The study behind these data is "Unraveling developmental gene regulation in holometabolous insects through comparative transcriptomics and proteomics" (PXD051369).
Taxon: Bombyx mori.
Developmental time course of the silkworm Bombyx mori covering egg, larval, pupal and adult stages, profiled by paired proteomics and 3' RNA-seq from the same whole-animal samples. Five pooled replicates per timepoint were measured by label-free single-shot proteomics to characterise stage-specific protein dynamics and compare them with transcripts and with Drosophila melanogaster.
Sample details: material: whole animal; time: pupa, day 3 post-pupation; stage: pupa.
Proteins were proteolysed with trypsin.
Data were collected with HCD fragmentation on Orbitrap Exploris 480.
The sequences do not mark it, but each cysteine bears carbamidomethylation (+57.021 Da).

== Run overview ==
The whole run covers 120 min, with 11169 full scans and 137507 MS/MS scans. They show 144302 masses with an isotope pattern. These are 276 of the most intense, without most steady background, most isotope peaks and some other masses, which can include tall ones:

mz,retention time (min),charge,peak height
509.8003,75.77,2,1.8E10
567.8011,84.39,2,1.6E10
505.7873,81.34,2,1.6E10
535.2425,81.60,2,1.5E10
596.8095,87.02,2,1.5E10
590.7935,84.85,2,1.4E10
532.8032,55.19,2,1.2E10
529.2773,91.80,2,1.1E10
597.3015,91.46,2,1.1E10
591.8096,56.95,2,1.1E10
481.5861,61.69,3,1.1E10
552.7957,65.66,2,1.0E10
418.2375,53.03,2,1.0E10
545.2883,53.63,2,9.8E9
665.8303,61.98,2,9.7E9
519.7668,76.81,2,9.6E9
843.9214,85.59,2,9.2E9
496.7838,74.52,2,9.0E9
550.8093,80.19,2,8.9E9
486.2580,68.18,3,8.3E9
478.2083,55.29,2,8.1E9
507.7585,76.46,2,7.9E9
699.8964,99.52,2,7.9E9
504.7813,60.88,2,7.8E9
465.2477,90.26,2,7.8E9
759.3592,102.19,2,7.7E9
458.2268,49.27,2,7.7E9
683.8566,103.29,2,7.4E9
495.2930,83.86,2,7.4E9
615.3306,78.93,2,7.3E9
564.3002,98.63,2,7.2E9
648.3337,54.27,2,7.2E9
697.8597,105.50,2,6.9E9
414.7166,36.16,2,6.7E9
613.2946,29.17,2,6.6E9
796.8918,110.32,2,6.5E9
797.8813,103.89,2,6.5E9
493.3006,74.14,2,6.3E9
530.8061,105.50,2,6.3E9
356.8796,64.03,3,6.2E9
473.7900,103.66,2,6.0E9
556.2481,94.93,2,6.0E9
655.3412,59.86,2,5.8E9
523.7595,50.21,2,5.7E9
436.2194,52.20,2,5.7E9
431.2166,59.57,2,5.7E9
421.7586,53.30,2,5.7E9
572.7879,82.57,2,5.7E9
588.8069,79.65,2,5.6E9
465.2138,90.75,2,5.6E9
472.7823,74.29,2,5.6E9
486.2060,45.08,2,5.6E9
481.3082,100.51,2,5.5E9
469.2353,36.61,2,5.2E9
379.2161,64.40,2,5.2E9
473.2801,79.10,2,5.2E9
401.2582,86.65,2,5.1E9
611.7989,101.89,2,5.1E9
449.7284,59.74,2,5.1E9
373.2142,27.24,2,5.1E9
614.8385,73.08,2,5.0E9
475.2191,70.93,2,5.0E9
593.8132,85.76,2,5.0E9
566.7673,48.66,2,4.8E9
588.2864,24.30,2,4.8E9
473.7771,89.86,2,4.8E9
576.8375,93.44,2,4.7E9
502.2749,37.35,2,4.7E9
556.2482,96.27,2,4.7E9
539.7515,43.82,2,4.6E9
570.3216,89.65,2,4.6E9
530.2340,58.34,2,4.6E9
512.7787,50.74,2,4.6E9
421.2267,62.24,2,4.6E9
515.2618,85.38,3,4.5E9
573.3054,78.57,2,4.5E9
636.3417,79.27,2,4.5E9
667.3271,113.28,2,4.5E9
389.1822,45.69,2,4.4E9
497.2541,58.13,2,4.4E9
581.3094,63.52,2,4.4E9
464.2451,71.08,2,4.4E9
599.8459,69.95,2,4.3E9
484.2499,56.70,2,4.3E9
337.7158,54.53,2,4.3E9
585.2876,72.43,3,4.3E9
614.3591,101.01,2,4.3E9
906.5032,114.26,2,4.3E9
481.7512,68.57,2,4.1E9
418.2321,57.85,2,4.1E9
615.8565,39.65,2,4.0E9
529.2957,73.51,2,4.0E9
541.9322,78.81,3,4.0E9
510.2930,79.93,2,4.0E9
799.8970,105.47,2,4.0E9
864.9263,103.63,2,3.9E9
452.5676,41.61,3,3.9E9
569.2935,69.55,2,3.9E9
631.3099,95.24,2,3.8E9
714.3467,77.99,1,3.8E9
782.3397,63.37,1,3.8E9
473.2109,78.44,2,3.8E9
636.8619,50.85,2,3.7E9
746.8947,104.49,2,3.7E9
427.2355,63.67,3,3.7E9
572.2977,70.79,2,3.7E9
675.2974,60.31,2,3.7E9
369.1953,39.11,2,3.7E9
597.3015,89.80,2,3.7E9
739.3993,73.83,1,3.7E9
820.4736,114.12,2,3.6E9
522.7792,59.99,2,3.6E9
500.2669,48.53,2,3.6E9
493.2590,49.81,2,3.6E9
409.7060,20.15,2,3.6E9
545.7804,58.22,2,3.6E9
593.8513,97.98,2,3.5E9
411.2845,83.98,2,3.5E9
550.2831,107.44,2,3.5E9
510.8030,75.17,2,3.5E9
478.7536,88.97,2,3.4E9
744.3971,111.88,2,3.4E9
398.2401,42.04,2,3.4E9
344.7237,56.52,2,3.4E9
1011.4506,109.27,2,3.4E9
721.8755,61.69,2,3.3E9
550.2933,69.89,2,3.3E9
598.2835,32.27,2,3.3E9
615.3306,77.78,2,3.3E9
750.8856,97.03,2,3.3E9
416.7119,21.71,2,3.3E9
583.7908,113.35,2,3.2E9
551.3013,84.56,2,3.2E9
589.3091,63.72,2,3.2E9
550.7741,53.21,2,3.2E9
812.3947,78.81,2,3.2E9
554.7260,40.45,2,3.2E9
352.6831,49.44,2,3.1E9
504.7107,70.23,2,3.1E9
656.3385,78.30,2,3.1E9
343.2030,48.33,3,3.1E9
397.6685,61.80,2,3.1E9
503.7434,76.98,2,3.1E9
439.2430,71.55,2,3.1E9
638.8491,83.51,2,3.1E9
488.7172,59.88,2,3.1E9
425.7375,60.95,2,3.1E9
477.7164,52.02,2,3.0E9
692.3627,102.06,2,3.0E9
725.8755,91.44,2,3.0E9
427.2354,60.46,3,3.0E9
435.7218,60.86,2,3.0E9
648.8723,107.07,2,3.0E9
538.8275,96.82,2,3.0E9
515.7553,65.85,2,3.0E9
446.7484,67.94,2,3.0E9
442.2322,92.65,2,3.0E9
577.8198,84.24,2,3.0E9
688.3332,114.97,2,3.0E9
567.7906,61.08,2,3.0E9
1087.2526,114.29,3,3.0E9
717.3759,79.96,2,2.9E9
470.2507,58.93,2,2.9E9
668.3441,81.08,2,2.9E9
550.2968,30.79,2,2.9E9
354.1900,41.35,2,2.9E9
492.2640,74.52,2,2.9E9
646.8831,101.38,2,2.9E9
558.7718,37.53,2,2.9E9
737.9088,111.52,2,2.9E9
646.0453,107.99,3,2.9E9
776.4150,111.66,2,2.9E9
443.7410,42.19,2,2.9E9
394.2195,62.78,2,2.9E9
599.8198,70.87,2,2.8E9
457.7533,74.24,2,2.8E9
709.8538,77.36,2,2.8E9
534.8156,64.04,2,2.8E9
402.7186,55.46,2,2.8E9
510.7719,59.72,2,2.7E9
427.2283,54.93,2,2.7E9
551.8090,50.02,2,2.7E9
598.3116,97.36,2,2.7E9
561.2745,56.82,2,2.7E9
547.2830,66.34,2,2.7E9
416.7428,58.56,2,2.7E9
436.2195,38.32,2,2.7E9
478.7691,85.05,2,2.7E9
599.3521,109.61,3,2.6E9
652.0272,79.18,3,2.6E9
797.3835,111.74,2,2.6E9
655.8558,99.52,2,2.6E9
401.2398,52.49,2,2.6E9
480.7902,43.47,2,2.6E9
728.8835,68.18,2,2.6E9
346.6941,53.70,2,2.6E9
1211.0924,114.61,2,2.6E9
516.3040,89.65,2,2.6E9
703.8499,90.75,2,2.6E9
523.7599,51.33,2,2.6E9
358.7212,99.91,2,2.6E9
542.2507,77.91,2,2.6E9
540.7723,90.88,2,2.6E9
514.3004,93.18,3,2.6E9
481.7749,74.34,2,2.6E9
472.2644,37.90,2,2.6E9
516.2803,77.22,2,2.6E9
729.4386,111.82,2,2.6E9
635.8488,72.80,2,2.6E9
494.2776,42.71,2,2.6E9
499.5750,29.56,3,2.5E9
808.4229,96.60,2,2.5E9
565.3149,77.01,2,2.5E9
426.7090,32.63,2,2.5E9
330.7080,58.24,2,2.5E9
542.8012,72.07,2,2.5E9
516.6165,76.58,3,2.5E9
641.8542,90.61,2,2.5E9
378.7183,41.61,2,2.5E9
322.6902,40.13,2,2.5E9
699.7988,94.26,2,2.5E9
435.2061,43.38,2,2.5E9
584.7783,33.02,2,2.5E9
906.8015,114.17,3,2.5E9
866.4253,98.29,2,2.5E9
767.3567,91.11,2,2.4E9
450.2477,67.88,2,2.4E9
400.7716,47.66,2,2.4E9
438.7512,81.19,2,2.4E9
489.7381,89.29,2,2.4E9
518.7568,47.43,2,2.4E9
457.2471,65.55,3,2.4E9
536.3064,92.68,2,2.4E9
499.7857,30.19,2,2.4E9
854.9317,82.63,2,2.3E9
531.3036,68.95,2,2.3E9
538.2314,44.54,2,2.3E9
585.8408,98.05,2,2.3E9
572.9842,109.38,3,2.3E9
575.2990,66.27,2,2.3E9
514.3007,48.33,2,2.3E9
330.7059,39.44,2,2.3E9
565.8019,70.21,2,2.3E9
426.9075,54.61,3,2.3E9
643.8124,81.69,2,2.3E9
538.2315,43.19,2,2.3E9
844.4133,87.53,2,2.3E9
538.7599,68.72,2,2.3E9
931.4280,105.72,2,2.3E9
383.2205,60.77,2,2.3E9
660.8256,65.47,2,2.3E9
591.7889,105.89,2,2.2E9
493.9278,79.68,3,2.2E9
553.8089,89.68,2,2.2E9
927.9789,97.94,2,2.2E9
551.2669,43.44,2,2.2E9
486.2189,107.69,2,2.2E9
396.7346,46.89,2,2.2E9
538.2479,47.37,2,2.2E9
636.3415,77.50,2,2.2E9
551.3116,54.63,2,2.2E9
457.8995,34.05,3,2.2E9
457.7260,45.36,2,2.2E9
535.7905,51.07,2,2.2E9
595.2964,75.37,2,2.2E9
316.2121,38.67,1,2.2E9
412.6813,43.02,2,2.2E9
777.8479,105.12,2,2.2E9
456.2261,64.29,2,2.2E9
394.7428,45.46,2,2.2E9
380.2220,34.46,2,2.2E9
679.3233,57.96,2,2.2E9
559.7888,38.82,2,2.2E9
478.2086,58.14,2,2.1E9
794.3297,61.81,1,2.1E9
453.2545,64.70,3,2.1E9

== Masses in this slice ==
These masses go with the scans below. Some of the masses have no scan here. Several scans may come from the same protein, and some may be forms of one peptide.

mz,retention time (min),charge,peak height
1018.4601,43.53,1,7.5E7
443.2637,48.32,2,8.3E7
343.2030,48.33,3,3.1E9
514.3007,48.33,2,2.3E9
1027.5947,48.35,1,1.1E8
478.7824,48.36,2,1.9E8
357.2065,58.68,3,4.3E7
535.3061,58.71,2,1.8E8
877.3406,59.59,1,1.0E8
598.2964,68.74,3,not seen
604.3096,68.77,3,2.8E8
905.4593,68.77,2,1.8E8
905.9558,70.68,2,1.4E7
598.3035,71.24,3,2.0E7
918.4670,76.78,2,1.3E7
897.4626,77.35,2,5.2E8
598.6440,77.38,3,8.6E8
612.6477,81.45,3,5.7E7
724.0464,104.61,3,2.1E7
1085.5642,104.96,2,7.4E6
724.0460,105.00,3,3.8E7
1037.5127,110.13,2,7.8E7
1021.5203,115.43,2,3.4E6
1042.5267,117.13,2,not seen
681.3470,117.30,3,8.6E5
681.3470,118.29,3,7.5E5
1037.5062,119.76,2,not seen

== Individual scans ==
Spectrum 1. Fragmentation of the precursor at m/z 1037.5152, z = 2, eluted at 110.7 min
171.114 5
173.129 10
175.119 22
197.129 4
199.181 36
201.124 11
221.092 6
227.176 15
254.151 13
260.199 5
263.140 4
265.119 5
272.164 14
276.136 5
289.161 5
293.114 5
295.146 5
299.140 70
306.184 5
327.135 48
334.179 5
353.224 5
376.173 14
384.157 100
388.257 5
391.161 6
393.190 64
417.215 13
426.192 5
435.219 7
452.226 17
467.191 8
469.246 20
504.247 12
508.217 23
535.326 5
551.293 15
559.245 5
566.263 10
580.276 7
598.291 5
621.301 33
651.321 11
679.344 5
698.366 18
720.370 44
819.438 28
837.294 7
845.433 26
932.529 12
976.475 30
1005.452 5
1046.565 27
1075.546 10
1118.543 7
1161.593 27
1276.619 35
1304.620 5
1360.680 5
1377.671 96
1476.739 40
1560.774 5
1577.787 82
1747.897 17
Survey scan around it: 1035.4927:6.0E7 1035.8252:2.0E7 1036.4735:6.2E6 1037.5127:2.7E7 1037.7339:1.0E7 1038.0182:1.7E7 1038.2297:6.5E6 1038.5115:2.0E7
Ranking:
  YYGITVTDDNLVVIDW[+31.9898]R (0.90)
Fragment matches:
ion	m/z
internal GI	171.11
internal TV-CO	173.13
y1+	175.12
internal TV	201.12
internal YG	221.09
internal GIT-H2O	254.15
internal GIT	272.16
a2+	299.14
b2+	327.14
internal YGI	334.18
b3+	384.16
y2+	393.19
y3+	508.22
b5-H2O+	580.28
b5+	598.29
y4+	621.30
b6-H2O+	679.34
y5+	720.37
y6+	819.44
y7+	932.53
y8+	1046.57
y9+	1161.59
y10+	1276.62
y11+	1377.67
y12+	1476.74
y13+	1577.79
y15+	1747.90

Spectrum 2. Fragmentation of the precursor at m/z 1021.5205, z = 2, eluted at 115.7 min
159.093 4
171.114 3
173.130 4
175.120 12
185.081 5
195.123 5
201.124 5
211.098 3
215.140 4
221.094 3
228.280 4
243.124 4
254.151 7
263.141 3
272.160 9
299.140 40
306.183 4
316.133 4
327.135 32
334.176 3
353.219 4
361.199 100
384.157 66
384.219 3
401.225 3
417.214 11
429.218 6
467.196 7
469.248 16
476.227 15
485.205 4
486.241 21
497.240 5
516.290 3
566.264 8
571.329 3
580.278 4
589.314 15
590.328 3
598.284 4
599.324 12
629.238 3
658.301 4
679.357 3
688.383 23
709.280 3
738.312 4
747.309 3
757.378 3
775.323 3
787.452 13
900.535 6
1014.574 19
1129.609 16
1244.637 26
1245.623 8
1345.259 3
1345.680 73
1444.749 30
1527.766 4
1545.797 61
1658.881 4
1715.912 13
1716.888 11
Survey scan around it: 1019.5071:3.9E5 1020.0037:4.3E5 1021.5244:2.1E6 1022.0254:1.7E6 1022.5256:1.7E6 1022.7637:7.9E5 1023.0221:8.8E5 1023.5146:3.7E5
Compared with scan 1, this peptide measures about 31.99 Da lighter. Shared peaks include that scan's b2+, b3+, b5+ and y1+. Moved by the same mass: that scan's y2+ to 361.20, y3+ to 476.23, y4+ to 589.31, y5+ to 688.38, y6+ to 787.45.
Ranking:
  YYGITVTDDNLVVIDWR (0.99)
Fragment matches:
ion	m/z
imm(W)	159.09
internal GI	171.11
internal TV-CO	173.13
y1+	175.12
internal TV	201.12
internal IT	215.14
internal YG	221.09
internal GIT-H2O	254.15
internal GIT	272.16
a2+	299.14
b2+	327.14
internal YGI	334.18
y2+	361.20
b3+	384.16
a4+	469.25
y3+	476.23
b4+	497.24
b5-H2O+	580.28
y4+	589.31
b5+	598.28
b6-H2O+	679.36
y5+	688.38
y6+	787.45
y7+	900.54
y8+	1014.57
y9+	1129.61
y10+	1244.64
y11+	1345.68
y12+	1444.75
y13-H2O+	1527.77
y13+	1545.80
y14+	1658.88
y15+	1715.91

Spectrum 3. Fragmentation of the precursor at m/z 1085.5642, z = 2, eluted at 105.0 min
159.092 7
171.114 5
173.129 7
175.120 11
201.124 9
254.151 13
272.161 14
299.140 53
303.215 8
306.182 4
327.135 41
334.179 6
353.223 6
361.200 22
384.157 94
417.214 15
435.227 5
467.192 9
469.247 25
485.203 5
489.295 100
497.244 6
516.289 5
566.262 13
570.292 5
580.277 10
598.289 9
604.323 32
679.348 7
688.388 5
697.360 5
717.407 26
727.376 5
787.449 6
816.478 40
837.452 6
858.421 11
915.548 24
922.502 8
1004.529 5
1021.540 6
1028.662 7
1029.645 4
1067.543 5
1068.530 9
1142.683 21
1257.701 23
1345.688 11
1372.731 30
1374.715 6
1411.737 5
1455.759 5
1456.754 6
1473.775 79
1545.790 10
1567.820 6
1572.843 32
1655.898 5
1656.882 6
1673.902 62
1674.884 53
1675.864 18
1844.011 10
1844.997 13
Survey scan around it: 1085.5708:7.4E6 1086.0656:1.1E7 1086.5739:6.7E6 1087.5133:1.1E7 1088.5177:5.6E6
Compared with scan 2, the neutral mass is about 128.09 Da heavier. Shared peaks include that scan's b2+, b3+, b4+ and b5+. Shifted by that mass: that scan's y1+ to 303.22 (y2+ here), y2+ to 489.30 (y3+ here), y3+ to 604.32 (y4+ here), y4+ to 717.41 (y5+ here), y5+ to 816.48 (y6+ here).
Ranking:
  YYGITVTDDNLVVIDWRK (0.99)
Fragment matches:
ion	m/z
imm(W)	159.09
internal GI	171.11
internal TV-CO	173.13
internal TV	201.12
internal GIT-H2O	254.15
internal GIT	272.16
a2+	299.14
y2+	303.22
b2+	327.14
internal YGI	334.18
b3+	384.16
internal YGIT	435.23
a4+	469.25
y3+	489.30
b4+	497.24
a5+	570.29
b5-H2O+	580.28
b5+	598.29
y4+	604.32
b6-H2O+	679.35
b6+	697.36
y5+	717.41
y6+	816.48
y14++	837.45
y7+	915.55
y16++	922.50
y9+	1142.68
y10+	1257.70
y11+	1372.73
y12-H2O+	1455.76
y12-NH3+	1456.75
y12+	1473.78
y13+	1572.84
y14-H2O+	1655.90
y14-NH3+	1656.88
y14+	1673.90
y16+	1844.01

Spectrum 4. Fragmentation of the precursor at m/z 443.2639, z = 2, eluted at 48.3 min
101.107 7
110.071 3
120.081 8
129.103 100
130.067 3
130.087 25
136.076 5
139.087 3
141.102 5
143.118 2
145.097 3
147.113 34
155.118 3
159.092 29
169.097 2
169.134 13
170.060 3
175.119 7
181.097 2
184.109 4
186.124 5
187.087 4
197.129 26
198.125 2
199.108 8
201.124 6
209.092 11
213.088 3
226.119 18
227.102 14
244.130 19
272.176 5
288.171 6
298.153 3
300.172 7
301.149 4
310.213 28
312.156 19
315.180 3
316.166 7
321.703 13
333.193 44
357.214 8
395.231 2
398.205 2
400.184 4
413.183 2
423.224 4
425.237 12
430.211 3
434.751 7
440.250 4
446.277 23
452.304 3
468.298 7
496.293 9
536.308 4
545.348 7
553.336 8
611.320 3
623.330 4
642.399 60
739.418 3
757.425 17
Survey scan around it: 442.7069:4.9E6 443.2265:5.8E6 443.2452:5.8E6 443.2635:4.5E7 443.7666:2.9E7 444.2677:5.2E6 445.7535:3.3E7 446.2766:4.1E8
Ranking:
  KDPVLWK (0.99)
Fragment matches:
ion	m/z
a1+	101.11
y1-H2O+	129.10
y1-NH3+	130.09
y1+	147.11
imm(W)	159.09
internal PV-CO	169.13
internal PV	197.13
internal DP	213.09
b2-H2O+	226.12
b2-NH3+	227.10
b2+	244.13
internal LW-CO	272.18
internal LW	300.17
internal PVL	310.21
internal DPV	312.16
y2-H2O+	315.18
y2-NH3+	316.17
y5++	321.70
y2+	333.19
b4-NH3+	423.22
internal DPVL	425.24
precursor-NH3++	434.75
b4+	440.25
y3+	446.28
internal PVLW	496.29
b5-NH3+	536.31
y4+	545.35
b5+	553.34
y5+	642.40
b6+	739.42
y6+	757.43

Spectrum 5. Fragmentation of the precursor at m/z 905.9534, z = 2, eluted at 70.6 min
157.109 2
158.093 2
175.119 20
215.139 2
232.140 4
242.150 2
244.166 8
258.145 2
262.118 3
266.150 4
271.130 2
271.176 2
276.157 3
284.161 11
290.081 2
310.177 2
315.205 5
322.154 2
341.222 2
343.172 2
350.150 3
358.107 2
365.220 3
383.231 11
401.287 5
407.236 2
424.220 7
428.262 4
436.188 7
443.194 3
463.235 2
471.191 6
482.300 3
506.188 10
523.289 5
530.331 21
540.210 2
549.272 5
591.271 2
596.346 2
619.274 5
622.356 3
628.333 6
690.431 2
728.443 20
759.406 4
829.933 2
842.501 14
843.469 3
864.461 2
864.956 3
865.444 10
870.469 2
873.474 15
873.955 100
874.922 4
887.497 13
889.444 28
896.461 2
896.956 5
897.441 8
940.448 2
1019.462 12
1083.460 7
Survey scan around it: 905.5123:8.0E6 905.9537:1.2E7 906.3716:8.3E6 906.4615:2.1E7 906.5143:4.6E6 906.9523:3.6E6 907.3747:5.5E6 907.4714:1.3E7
Ranking:
  RGEIMM[+15.9949]YAN[+0.9840]QQLLAR (0.25)
  RGEIM[+15.9949]MYAN[+0.9840]QQLLAR (0.20)
  another sequence or form (0.55)
The fragments leave the site open.
Fragment matches (top candidate):
ion	m/z
y1-H2O+	157.11
y1-NH3+	158.09
y1+	175.12
b3+	343.17
y6+	728.44
y7+	843.47
precursor-CH4SO++	873.96
precursor-NH3++	897.44
b9-CH4SO+	1019.46
b9+	1083.46

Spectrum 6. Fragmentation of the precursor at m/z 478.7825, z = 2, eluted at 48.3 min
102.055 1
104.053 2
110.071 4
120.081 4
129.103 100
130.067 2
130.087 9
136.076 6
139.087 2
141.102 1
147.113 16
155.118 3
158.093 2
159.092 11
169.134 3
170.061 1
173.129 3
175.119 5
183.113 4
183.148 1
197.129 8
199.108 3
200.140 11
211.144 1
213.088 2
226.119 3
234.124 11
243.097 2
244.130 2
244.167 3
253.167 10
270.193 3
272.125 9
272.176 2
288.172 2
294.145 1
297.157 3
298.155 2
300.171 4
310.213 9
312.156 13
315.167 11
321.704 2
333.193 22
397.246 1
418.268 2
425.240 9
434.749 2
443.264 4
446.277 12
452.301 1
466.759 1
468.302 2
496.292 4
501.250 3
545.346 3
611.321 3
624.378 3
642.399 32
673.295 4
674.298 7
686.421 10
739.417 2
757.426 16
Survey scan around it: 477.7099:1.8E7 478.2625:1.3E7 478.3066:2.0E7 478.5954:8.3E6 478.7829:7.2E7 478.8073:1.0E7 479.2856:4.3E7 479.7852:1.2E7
Compared with scan 4, this peptide measures about 71.04 Da heavier. The peaks in common include scan 4's y1+, y2+, y3+, y4+, y5+, y5++ and y6+. Shifted by that mass: that scan's b2+ to 315.17 (b3+ here), b5+ to 624.38 (b6+ here).
Ranking:
  AKDPVLWK (0.99)
Fragment matches:
ion	m/z
y1-H2O+	129.10
y1-NH3+	130.09
y1+	147.11
imm(W)	159.09
b2-NH3+	183.11
b2+	200.14
b3-H2O+	297.16
internal PVL	310.21
internal DPV	312.16
b3+	315.17
y5++	321.70
y2+	333.19
internal DPVL	425.24
y7-NH3++	434.75
y7++	443.26
y3+	446.28
internal PVLW	496.29
y4+	545.35
b6+	624.38
y5+	642.40
y6-H2O+	739.42
y6+	757.43

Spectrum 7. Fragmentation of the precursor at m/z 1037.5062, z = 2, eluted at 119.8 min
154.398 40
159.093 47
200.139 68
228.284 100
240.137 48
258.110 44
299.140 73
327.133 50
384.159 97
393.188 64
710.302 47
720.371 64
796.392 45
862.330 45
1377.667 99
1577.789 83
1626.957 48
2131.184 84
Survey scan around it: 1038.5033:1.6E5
Ranking:
  YYGITVTDDNLVVIDW[+31.9898]R (0.40)
  another sequence or form (0.60)
Fragment matches:
ion	m/z
imm(W)	159.09
a2+	299.14
b2+	327.13
b3+	384.16
y2+	393.19
y5+	720.37
y11+	1377.67
y13+	1577.79

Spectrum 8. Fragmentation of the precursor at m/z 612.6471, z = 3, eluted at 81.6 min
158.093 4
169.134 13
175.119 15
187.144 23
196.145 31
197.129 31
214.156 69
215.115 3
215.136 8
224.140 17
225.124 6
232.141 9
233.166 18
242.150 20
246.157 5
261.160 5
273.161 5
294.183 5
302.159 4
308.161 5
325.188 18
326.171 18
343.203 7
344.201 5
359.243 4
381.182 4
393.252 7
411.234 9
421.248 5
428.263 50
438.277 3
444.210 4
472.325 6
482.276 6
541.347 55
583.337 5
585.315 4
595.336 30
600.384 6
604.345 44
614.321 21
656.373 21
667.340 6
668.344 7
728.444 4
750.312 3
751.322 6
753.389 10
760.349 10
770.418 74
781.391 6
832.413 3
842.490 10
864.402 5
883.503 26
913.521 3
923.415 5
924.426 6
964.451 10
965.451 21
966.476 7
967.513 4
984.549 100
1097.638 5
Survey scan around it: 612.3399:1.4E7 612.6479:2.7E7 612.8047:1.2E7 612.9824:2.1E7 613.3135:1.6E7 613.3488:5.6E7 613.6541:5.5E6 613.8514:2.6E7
Ranking:
  [+26.0157]-RGEIM[+15.9949]MYANQQLLAR (0.20)
  [+26.0157]-RGEIMM[+15.9949]YANQQLLAR (0.15)
  another sequence or form (0.65)
The fragments leave the site open.
Fragment matches (top candidate):
ion	m/z
y1-NH3+	158.09
y1+	175.12
y2+	246.16
y3+	359.24
y4+	472.33
b4+	482.28
y5+	600.38
y6+	728.44
b6+	760.35
y7+	842.49
y8+	913.52
b7+	923.42

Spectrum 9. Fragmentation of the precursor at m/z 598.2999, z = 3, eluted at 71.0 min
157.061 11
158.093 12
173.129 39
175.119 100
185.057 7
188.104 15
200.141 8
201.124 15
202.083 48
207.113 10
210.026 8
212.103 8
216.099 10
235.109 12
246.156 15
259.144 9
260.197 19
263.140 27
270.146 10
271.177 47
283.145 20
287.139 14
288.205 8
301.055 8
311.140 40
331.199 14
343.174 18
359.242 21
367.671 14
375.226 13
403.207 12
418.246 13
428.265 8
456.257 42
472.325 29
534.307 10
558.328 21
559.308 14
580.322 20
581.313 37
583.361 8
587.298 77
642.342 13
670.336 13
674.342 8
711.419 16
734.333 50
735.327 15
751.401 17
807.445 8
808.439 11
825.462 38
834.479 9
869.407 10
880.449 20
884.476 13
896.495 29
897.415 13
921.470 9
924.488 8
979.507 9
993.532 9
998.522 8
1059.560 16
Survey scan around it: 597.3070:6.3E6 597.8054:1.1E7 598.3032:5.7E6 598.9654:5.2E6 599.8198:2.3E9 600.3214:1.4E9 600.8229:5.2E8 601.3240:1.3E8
Ranking:
  RGEIMM[+15.9949]YANQQ[-17.0265]LLAR (0.35)
  RGEIMM[+15.9949]YAN[-17.0265]QQLLAR (0.25)
  RGEIMM[+15.9949]YANQ[-17.0265]QLLAR (0.15)
  another sequence or form (0.25)
The fragments leave the site open.
Fragment matches (top candidate):
ion	m/z
y1-NH3+	158.09
y1+	175.12
internal YA-CO	207.11
internal YA	235.11
y2+	246.16
b3+	343.17
y3+	359.24
b6++	367.67
a4+	428.27
b4+	456.26
y4+	472.33
y5+	583.36
b5+	587.30
b6-CH4SO+	670.34
y6+	711.42
b6+	734.33
y7-NH3+	808.44
y7+	825.46
y8+	896.50
y9+	1059.56

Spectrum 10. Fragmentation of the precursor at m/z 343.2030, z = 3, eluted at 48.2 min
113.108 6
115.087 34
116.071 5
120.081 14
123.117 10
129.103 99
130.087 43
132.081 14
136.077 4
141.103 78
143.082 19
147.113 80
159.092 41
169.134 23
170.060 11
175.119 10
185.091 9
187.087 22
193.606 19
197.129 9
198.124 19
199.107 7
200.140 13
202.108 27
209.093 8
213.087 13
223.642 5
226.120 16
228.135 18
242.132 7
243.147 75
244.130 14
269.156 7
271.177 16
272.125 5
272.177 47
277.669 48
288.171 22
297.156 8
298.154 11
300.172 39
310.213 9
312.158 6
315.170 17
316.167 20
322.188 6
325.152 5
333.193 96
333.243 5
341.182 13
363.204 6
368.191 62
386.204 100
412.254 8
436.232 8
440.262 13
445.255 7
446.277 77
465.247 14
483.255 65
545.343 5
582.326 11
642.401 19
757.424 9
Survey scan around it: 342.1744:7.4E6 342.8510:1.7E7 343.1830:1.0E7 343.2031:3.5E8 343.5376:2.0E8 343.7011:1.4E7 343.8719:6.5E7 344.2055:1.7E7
Against scan 6, the neutral mass is about 71.04 Da heavier. The two peak together, so the shorter may have broken off the longer in the ion source. The peaks in common include scan 6's y1+, y2+, y3+, y4+, y5+ and y6+. Moved by the same mass: scan 6's b2+ to 271.18 (b3+ here), b3+ to 386.20 (b4+ here).
Ranking:
  AAKDPVLWK (0.99)
Fragment matches:
ion	m/z
a2+	115.09
y1-H2O+	129.10
y1-NH3+	130.09
b2+	143.08
y1+	147.11
imm(W)	159.09
internal PV-CO	169.13
b4-NH3++	185.09
b4++	193.61
internal PV	197.13
internal AK	200.14
internal DP	213.09
y3++	223.64
b5++	242.13
internal KD	244.13
b3+	271.18
internal LW-CO	272.18
internal LW	300.17
internal PVL	310.21
internal DPV	312.16
y2-NH3+	316.17
y2+	333.19
internal KDP	341.18
b4-H2O+	368.19
b4+	386.20
y3+	446.28
b5-H2O+	465.25
b5+	483.26
y4+	545.34
b6+	582.33
y5+	642.40
y6+	757.42

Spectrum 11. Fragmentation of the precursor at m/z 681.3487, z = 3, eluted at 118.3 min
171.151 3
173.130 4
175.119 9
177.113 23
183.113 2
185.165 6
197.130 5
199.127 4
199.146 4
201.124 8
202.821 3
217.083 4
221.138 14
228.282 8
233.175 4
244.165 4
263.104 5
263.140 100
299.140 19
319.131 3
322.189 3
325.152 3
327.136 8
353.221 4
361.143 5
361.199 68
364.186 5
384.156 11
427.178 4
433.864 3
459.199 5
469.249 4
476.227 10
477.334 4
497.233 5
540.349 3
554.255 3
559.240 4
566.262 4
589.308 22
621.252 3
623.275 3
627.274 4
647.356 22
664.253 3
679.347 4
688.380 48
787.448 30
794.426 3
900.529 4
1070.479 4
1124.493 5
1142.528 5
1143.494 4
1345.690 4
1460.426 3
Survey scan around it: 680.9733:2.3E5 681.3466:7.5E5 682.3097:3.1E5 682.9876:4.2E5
Same neutral mass as scan 2, at another charge, but 3 min later. Recurring here: scan 2's y1+, y2+, y3+, y4+, y5+, y6+, y7+ and y11+.
Ranking:
  YYGITVTDDNLVVIDWR (0.99)
Fragment matches:
ion	m/z
internal VV-CO	171.15
internal TV-CO	173.13
y1+	175.12
internal TV-H2O	183.11
internal VV	199.15
internal TV	201.12
internal TD	217.08
a2+	299.14
b2+	327.14
y2+	361.20
b3+	384.16
y3-NH3+	459.20
a4+	469.25
y3+	476.23
b4+	497.23
y4+	589.31
b6-H2O+	679.35
y5+	688.38
y6+	787.45
y7+	900.53
b10-H2O+	1124.49
y11+	1345.69

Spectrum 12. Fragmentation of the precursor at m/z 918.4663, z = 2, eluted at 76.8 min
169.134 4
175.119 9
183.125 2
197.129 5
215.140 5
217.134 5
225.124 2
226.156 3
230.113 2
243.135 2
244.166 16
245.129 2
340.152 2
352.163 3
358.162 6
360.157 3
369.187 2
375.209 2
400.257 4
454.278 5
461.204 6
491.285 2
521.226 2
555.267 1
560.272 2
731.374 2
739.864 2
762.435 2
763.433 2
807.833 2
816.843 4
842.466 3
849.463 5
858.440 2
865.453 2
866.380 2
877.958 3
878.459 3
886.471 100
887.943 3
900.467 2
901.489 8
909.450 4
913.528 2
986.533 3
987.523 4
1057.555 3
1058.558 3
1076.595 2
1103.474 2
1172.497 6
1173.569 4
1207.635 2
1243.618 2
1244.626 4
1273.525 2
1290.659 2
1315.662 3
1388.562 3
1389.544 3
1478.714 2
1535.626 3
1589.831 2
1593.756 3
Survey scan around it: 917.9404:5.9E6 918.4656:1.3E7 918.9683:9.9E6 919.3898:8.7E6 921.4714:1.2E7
Ranking:
  [+26.0157]-RGEIM[+15.9949]MYANQQLLAR (0.35)
  another sequence or form (0.65)
Fragment matches:
ion	m/z
y1+	175.12
b1+	183.13
b3-NH3+	352.16
b3+	369.19
precursor-CH4SO++	886.47
y8+	913.53
y9+	1076.60
y10+	1207.64
y14-CH4SO+	1589.83

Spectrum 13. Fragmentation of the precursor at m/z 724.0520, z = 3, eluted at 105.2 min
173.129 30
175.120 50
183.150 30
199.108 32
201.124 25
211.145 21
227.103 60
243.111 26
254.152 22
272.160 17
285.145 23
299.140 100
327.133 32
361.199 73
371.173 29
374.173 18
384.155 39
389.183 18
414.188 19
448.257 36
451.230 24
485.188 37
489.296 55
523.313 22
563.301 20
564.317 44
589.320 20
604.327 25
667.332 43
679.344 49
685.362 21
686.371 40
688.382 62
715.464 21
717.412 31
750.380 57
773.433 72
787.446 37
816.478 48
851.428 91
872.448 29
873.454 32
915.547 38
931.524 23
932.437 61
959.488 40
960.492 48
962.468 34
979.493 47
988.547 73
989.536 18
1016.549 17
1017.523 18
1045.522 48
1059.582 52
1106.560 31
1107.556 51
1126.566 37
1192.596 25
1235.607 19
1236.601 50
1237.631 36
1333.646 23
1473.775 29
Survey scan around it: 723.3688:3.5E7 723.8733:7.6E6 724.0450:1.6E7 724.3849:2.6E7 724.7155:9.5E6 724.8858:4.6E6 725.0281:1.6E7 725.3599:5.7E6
The same neutral mass as scan 3, at another charge and at about the same time. The peaks in common include scan 3's b2+, b3+, y3+, y4+, y5+, y6+, y7+ and y12+.
Ranking:
  YYGITVTDDNLVVIDWRK (0.90)
Fragment matches:
ion	m/z
a2+	299.14
b2+	327.13
b3+	384.16
y3+	489.30
y4+	604.33
b6-H2O+	679.34
y5+	717.41
y6+	816.48
y7+	915.55
y12+	1473.78

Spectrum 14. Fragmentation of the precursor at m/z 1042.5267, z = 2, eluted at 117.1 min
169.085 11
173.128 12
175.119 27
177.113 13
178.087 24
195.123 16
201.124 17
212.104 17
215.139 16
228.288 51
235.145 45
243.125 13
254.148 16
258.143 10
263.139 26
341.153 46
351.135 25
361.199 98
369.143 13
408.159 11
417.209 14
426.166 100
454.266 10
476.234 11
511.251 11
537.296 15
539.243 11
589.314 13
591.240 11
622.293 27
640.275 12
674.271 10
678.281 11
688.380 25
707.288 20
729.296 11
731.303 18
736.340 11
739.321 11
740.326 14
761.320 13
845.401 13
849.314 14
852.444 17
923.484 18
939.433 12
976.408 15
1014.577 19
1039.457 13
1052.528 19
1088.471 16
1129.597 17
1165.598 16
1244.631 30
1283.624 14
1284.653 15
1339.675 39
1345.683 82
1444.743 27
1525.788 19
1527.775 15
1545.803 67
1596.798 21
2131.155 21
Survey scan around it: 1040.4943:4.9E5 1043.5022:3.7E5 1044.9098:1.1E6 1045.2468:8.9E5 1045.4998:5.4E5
Against scan 2, this peptide measures about 42.01 Da heavier. Recurring here: scan 2's y4+, y5+, y8+, y9+, y10+, y11+, y12+ and y13+. Shifted by that mass: that scan's b2+ to 369.14, b3+ to 426.17, b4+ to 539.24.
Ranking:
  [+42.0106]-YYGITVTDDNLVVIDWR (0.80)
  another sequence or form (0.20)
Fragment matches:
ion	m/z
internal TV-CO	173.13
y1+	175.12
a1+	178.09
internal TV	201.12
internal IT	215.14
a2+	341.15
b2-H2O+	351.14
y2+	361.20
b2+	369.14
b3-H2O+	408.16
b3+	426.17
y3+	476.23
b4+	539.24
y4+	589.31
b5-H2O+	622.29
y5+	688.38
y8+	1014.58
y9+	1129.60
y10+	1244.63
y11+	1345.68
y12+	1444.74
y13-H2O+	1527.78
y13+	1545.80

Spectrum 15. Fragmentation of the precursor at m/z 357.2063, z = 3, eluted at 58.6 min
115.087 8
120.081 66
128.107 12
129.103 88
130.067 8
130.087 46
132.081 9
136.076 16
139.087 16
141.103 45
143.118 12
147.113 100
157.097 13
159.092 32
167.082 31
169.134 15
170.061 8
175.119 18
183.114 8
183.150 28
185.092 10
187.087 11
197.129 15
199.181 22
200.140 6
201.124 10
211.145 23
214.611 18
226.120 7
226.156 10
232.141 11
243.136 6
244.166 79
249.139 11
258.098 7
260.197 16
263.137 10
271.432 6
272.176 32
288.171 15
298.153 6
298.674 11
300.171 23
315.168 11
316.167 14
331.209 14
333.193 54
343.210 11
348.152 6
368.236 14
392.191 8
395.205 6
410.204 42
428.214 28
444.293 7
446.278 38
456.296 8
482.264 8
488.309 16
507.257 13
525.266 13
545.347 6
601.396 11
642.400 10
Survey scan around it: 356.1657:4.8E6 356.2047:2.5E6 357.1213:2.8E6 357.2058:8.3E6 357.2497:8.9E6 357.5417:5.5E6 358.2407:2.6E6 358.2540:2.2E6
Relative to scan 10, this peptide measures about 42.01 Da heavier. Shared peaks include scan 10's y1+, y2+, y3+, y4+ and y5+. Shifted by that mass, divided by the ion's charge: scan 10's b2+ to 185.09, b4+ to 428.21, b4++ to 214.61, b5+ to 525.27, b5++ to 263.14.
Ranking:
  [+42.0106]-AAKDPVLWK (0.85)
  another sequence or form (0.15)
Fragment matches:
ion	m/z
y1-H2O+	129.10
y1-NH3+	130.09
y1+	147.11
b3++	157.10
imm(W)	159.09
b2-H2O+	167.08
b2+	185.09
b4++	214.61
b5++	263.14
internal AKD	315.17
y2-NH3+	316.17
y2+	333.19
b4-H2O+	410.20
b4+	428.21
y3+	446.28
b5-H2O+	507.26
b5+	525.27
y4+	545.35
y5+	642.40

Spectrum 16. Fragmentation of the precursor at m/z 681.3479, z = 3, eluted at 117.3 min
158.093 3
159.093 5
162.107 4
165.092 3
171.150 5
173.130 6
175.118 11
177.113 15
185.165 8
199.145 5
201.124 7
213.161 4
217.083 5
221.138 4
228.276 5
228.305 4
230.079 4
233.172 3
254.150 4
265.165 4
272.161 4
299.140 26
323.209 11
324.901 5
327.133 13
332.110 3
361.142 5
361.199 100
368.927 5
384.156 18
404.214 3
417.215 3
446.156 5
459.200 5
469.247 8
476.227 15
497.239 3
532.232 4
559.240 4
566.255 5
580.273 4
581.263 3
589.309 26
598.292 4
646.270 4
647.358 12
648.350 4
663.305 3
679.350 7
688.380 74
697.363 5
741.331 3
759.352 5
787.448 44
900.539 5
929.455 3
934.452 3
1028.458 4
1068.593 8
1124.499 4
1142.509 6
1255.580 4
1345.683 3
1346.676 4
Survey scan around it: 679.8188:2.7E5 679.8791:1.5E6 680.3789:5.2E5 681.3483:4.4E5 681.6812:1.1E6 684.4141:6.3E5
Same precursor as scan 11. The peaks in common include that scan's y1+, y2+, y3+, y4+, y5+, y6+, y7+ and y11+.
Ranking:
  YYGITVTDDNLVVIDWR (0.99)
Fragment matches:
ion	m/z
y1-NH3+	158.09
imm(W)	159.09
internal VV-CO	171.15
internal TV-CO	173.13
y1+	175.12
internal LV-CO	185.17
internal VV	199.15
internal TV	201.12
internal LV	213.16
internal TD	217.08
internal DN	230.08
internal GIT-H2O	254.15
internal GIT	272.16
a2+	299.14
b2+	327.13
internal TDD	332.11
y2+	361.20
b3+	384.16
internal TDDN	446.16
y3-NH3+	459.20
a4+	469.25
y3+	476.23
b4+	497.24
b5-H2O+	580.27
y4+	589.31
b5+	598.29
b6-H2O+	679.35
y5+	688.38
b6+	697.36
y6+	787.45
y7+	900.54
b9+	1028.46
b10-H2O+	1124.50
b10+	1142.51
b11+	1255.58
y11+	1345.68
y11+ iso1	1346.68

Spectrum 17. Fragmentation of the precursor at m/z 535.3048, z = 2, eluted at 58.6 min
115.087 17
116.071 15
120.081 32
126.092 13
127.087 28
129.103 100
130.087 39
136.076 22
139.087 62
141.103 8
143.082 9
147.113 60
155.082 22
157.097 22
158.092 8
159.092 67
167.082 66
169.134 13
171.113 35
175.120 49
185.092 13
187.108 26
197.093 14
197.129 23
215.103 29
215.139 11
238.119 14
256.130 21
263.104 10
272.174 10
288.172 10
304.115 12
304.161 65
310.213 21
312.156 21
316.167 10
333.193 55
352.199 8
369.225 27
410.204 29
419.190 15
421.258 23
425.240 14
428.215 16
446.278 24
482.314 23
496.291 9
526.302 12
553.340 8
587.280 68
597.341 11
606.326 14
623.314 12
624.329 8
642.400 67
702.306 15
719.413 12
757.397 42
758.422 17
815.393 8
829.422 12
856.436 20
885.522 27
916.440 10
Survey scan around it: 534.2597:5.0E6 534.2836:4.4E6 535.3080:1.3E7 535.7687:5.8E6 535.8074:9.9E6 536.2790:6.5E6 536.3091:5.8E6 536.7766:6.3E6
The same neutral mass as scan 15, in a different charge state and at about the same time. Shared peaks include that scan's b2+, b4+, y1+, y2+, y3+ and y5+.
Ranking:
  [+42.0106]-AAKDPVLWK (0.85)
  another sequence or form (0.15)
Fragment matches:
ion	m/z
y1-H2O+	129.10
y1-NH3+	130.09
y1+	147.11
a2+	157.10
imm(W)	159.09
b2-H2O+	167.08
b2+	185.09
b6-NH3++	304.16
internal PVL	310.21
internal DPV	312.16
y2-NH3+	316.17
y2+	333.19
b4-H2O+	410.20
internal DPVL	425.24
b4+	428.22
y3+	446.28
internal PVLW	496.29
precursor-H2O++	526.30
b6-H2O+	606.33
y5+	642.40
b7-H2O+	719.41
y7+	885.52

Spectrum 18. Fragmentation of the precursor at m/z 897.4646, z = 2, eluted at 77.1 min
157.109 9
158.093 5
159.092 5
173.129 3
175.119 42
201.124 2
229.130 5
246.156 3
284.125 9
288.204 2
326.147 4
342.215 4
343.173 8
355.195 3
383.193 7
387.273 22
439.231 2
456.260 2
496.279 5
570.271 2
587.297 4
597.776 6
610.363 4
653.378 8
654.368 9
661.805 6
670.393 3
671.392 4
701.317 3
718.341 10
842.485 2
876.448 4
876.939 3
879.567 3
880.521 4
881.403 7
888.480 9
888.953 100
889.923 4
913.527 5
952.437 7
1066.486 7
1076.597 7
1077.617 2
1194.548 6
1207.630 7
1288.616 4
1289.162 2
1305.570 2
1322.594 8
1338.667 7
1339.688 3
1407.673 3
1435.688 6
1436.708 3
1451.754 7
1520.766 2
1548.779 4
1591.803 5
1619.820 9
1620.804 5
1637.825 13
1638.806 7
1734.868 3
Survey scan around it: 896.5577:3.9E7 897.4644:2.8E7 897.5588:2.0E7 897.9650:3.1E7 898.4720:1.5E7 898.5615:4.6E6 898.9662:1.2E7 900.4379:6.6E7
Ranking:
  RGEIMMYANQQLLAR (0.99)
Fragment matches:
ion	m/z
y1-H2O+	157.11
y1-NH3+	158.09
y1+	175.12
y2-NH3+	229.13
y2+	246.16
b3-NH3+	326.15
y3-NH3+	342.22
b3+	343.17
b4-NH3+	439.23
b4+	456.26
b5-NH3+	570.27
b5+	587.30
b10++	597.78
b11++	661.81
b6-NH3+	701.32
b6+	718.34
y7+	842.49
b7+	881.40
precursor-NH3++	888.95
y8+	913.53
b8+	952.44
b9+	1066.49
y9+	1076.60
b10+	1194.55
y10+	1207.63
b11-NH3+	1305.57
b11+	1322.59
y11+	1338.67
b12+	1435.69
y12+	1451.75
b13+	1548.78
b14+	1619.82
y14-NH3+	1620.80
y14+	1637.83

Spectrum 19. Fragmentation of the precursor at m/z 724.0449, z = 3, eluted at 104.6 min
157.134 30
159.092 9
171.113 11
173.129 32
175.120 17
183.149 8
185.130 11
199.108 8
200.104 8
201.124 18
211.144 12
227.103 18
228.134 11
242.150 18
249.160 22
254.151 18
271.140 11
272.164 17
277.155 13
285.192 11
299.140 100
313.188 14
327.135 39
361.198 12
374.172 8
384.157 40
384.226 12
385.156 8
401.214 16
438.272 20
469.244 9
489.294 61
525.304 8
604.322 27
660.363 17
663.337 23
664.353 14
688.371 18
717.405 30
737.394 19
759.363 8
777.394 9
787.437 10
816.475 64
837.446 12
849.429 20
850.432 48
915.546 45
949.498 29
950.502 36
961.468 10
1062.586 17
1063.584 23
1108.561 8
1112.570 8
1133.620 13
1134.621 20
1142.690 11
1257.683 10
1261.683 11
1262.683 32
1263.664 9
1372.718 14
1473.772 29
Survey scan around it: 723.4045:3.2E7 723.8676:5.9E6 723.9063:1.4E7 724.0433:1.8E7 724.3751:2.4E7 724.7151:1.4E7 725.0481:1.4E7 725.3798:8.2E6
The same neutral mass as scan 3, at another charge and at about the same time. Shared peaks include scan 3's y5+, y6+, y7+, y9+, y10+, y11+, y12+ and y14++.
Ranking:
  YYGITVTDDNLVVIDWRK (0.99)
Fragment matches:
ion	m/z
imm(W)	159.09
a2+	299.14
b2+	327.14
b3+	384.16
y3+	489.29
y4+	604.32
y5+	717.41
y12++	737.39
y6+	816.48
y14++	837.45
y7+	915.55
y9+	1142.69
y10+	1257.68
y11+	1372.72
y12+	1473.77
Likely interfering peptide: AIGAALVWYVPER, charge 2, m/z 722.90; its peaks: y1+ 175.12, b2+ 185.13, b3+ 242.15, b4+ 313.19, b5+ 384.23, y3+ 401.21, y6+ 849.43

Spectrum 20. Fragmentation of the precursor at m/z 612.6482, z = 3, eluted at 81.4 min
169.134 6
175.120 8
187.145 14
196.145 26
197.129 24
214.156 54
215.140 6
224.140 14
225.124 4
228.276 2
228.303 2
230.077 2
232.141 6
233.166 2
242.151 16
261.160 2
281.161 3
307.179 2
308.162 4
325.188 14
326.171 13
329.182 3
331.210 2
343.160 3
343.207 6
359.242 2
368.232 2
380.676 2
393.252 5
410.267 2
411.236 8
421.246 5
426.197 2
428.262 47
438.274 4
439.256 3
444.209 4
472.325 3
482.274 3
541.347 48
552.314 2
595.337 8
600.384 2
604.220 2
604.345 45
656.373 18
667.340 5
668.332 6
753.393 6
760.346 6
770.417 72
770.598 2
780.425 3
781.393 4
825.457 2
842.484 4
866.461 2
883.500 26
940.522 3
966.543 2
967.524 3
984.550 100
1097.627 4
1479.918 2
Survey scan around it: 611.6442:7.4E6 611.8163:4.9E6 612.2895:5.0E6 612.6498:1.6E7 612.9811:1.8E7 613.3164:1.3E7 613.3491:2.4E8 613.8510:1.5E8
Ranking:
  [+26.0157]-RGEIMM[+15.9949]YANQQLLAR (0.25)
  [+26.0157]-RGEIM[+15.9949]MYANQQLLAR (0.10)
  another sequence or form (0.65)
The fragments leave the site open.
Fragment matches (top candidate):
ion	m/z
y1+	175.12
y3+	359.24
b6++	380.68
y4+	472.33
b4+	482.27
y5+	600.38
b6+	760.35
y7-NH3+	825.46
y7+	842.48

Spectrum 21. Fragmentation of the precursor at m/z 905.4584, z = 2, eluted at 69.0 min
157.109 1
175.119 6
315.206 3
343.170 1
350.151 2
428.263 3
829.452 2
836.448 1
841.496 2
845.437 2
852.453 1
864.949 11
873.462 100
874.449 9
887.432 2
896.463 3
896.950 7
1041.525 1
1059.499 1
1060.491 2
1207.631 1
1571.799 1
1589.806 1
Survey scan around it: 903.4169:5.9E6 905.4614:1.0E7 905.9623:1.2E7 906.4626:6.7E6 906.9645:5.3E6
Compared with scan 18, this peptide measures about 15.99 Da heavier. Shared peaks include scan 18's b3+, y1+ and y10+.
Ranking:
  RGEIM[+15.9949]MYANQQLLAR (0.55)
  RGEIMM[+15.9949]YANQQLLAR (0.05)
  another sequence or form (0.40)
The fragments leave the site open.
Fragment matches (top candidate):
ion	m/z
y1-H2O+	157.11
y1+	175.12
b3+	343.17
precursor-CH4SO++	873.46
precursor-H2O++	896.46
precursor-NH3++	896.95
y10+	1207.63
b14-CH4SO+	1571.80
y14-CH4SO+	1589.81

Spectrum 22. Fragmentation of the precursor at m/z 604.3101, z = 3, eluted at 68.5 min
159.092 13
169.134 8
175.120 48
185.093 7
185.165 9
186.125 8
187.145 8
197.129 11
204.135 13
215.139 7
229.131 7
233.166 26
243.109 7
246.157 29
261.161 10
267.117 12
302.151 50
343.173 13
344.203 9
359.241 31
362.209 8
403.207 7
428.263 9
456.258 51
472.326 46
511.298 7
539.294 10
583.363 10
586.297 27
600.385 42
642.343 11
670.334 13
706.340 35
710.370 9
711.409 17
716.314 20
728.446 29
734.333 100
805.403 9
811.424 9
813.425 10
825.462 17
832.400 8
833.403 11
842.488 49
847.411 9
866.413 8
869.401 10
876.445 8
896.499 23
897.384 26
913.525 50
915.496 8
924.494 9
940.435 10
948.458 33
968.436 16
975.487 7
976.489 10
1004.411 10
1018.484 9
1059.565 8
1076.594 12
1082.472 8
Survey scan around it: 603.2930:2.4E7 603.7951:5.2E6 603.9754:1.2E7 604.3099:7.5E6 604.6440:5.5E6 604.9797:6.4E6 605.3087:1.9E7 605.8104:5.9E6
Ranking:
  RGEIM[+15.9949]MYANQQLLAR as its M+1 isotope (0.85)
  RGEIMM[+15.9949]YANQQLLAR as its M+1 isotope (0.10)
The fragments leave the site open.
Fragment matches (top candidate):
ion	m/z
y1+	175.12
y2-NH3+	229.13
internal NQ	243.11
y2+	246.16
b5++	302.15
b3+	343.17
y3+	359.24
a4+	428.26
b4+	456.26
y4+	472.33
b5-CH4SO+	539.29
y5-NH3+	583.36
y5+	600.39
b6-CH4SO+	670.33
a6+	706.34
y6+	728.45
b6+	734.33
y7-NH3+	825.46
b7-CH4SO+	833.40
y7+	842.49
y8-NH3+	896.50
y8+	913.53
a8+	940.44
b8+	968.44
b9-CH4SO+	1018.48
y9-NH3+	1059.57
y9+	1076.59
b9+	1082.47

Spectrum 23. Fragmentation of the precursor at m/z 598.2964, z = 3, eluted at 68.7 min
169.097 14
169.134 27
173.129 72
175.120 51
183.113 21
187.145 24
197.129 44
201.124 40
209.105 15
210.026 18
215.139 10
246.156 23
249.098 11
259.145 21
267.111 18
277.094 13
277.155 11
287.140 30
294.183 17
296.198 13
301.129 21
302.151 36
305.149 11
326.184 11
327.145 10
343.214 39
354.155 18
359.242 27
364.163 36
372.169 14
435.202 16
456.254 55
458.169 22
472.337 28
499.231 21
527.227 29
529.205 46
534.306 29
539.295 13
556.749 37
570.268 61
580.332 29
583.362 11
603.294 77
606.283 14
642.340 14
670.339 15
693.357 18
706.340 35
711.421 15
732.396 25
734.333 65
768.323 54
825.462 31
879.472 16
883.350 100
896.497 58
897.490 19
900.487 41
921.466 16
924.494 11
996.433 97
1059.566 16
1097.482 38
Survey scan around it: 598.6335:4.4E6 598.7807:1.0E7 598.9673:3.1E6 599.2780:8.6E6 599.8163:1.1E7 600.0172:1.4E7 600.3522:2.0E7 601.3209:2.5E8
Ranking:
  RGEIM[+15.9949]MYAN[-17.0265]QQLLAR (0.15)
  RGEIM[+15.9949]MYANQQ[-17.0265]LLAR (0.15)
  RGEIM[+15.9949]MYANQ[-17.0265]QLLAR (0.10)
  another sequence or form (0.60)
The fragments leave the site open.
Fragment matches (top candidate):
ion	m/z
y1+	175.12
y2+	246.16
b5++	302.15
y3+	359.24
b4+	456.25
b5-CH4SO+	539.30
y5-NH3+	583.36
b5+	603.29
b6-CH4SO+	670.34
a6+	706.34
y6-NH3+	711.42
b6+	734.33
y7+	825.46
y8-NH3+	879.47
y8+	896.50
y9+	1059.57

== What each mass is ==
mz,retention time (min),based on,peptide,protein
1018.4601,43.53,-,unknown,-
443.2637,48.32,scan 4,KDPVLWK,SP1
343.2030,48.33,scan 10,AAKDPVLWK,SP1
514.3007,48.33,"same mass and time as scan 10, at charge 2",AAKDPVLWK,SP1
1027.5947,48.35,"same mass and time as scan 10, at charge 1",AAKDPVLWK,SP1
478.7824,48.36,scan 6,AKDPVLWK,SP1
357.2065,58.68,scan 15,[+42.0106]-AAKDPVLWK,SP1
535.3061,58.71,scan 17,[+42.0106]-AAKDPVLWK,SP1
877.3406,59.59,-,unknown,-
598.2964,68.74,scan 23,RGEIM[+15.9949]MYAN[-17.0265]QQLLAR (only a guess),"SP1, if the peptide is right"
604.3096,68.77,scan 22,RGEIM[+15.9949]MYANQQLLAR as its M+1 isotope (site uncertain),SP1
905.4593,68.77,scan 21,RGEIM[+15.9949]MYANQQLLAR (uncertain),"SP1, if the peptide is right"
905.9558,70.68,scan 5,RGEIMM[+15.9949]YAN[+0.9840]QQLLAR (only a guess),"SP1, if the peptide is right"
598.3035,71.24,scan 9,RGEIMM[+15.9949]YANQQ[-17.0265]LLAR (only a guess),"SP1, if the peptide is right"
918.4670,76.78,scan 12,[+26.0157]-RGEIM[+15.9949]MYANQQLLAR (only a guess),"SP1, if the peptide is right"
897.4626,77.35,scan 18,RGEIMMYANQQLLAR,SP1
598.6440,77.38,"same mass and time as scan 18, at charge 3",RGEIMMYANQQLLAR,SP1
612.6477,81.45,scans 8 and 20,[+26.0157]-RGEIMM[+15.9949]YANQQLLAR (only a guess),"SP1, if the peptide is right"
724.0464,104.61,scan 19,YYGITVTDDNLVVIDWRK,SP1
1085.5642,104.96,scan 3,YYGITVTDDNLVVIDWRK,SP1
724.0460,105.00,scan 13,YYGITVTDDNLVVIDWRK,SP1
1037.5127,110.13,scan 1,YYGITVTDDNLVVIDW[+31.9898]R,SP1
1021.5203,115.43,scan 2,YYGITVTDDNLVVIDWR,SP1
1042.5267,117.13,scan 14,[+42.0106]-YYGITVTDDNLVVIDWR (uncertain),"SP1, if the peptide is right"
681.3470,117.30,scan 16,YYGITVTDDNLVVIDWR,SP1
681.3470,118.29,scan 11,YYGITVTDDNLVVIDWR,SP1
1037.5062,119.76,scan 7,YYGITVTDDNLVVIDW[+31.9898]R (only a guess),"SP1, if the peptide is right"

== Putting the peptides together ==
- Scans 1, 2, 3, 4, 6, 10, 11, 13, 15, 16, 17, 18, 19 and 22: 6 peptides of Sex-specific storage-protein 1 (SP1, P09179). These scans cover residues 190-216 and 264-278 of its 747 residues. Scans 5, 7, 8, 9, 12, 14, 20, 21 and 23 may belong here too.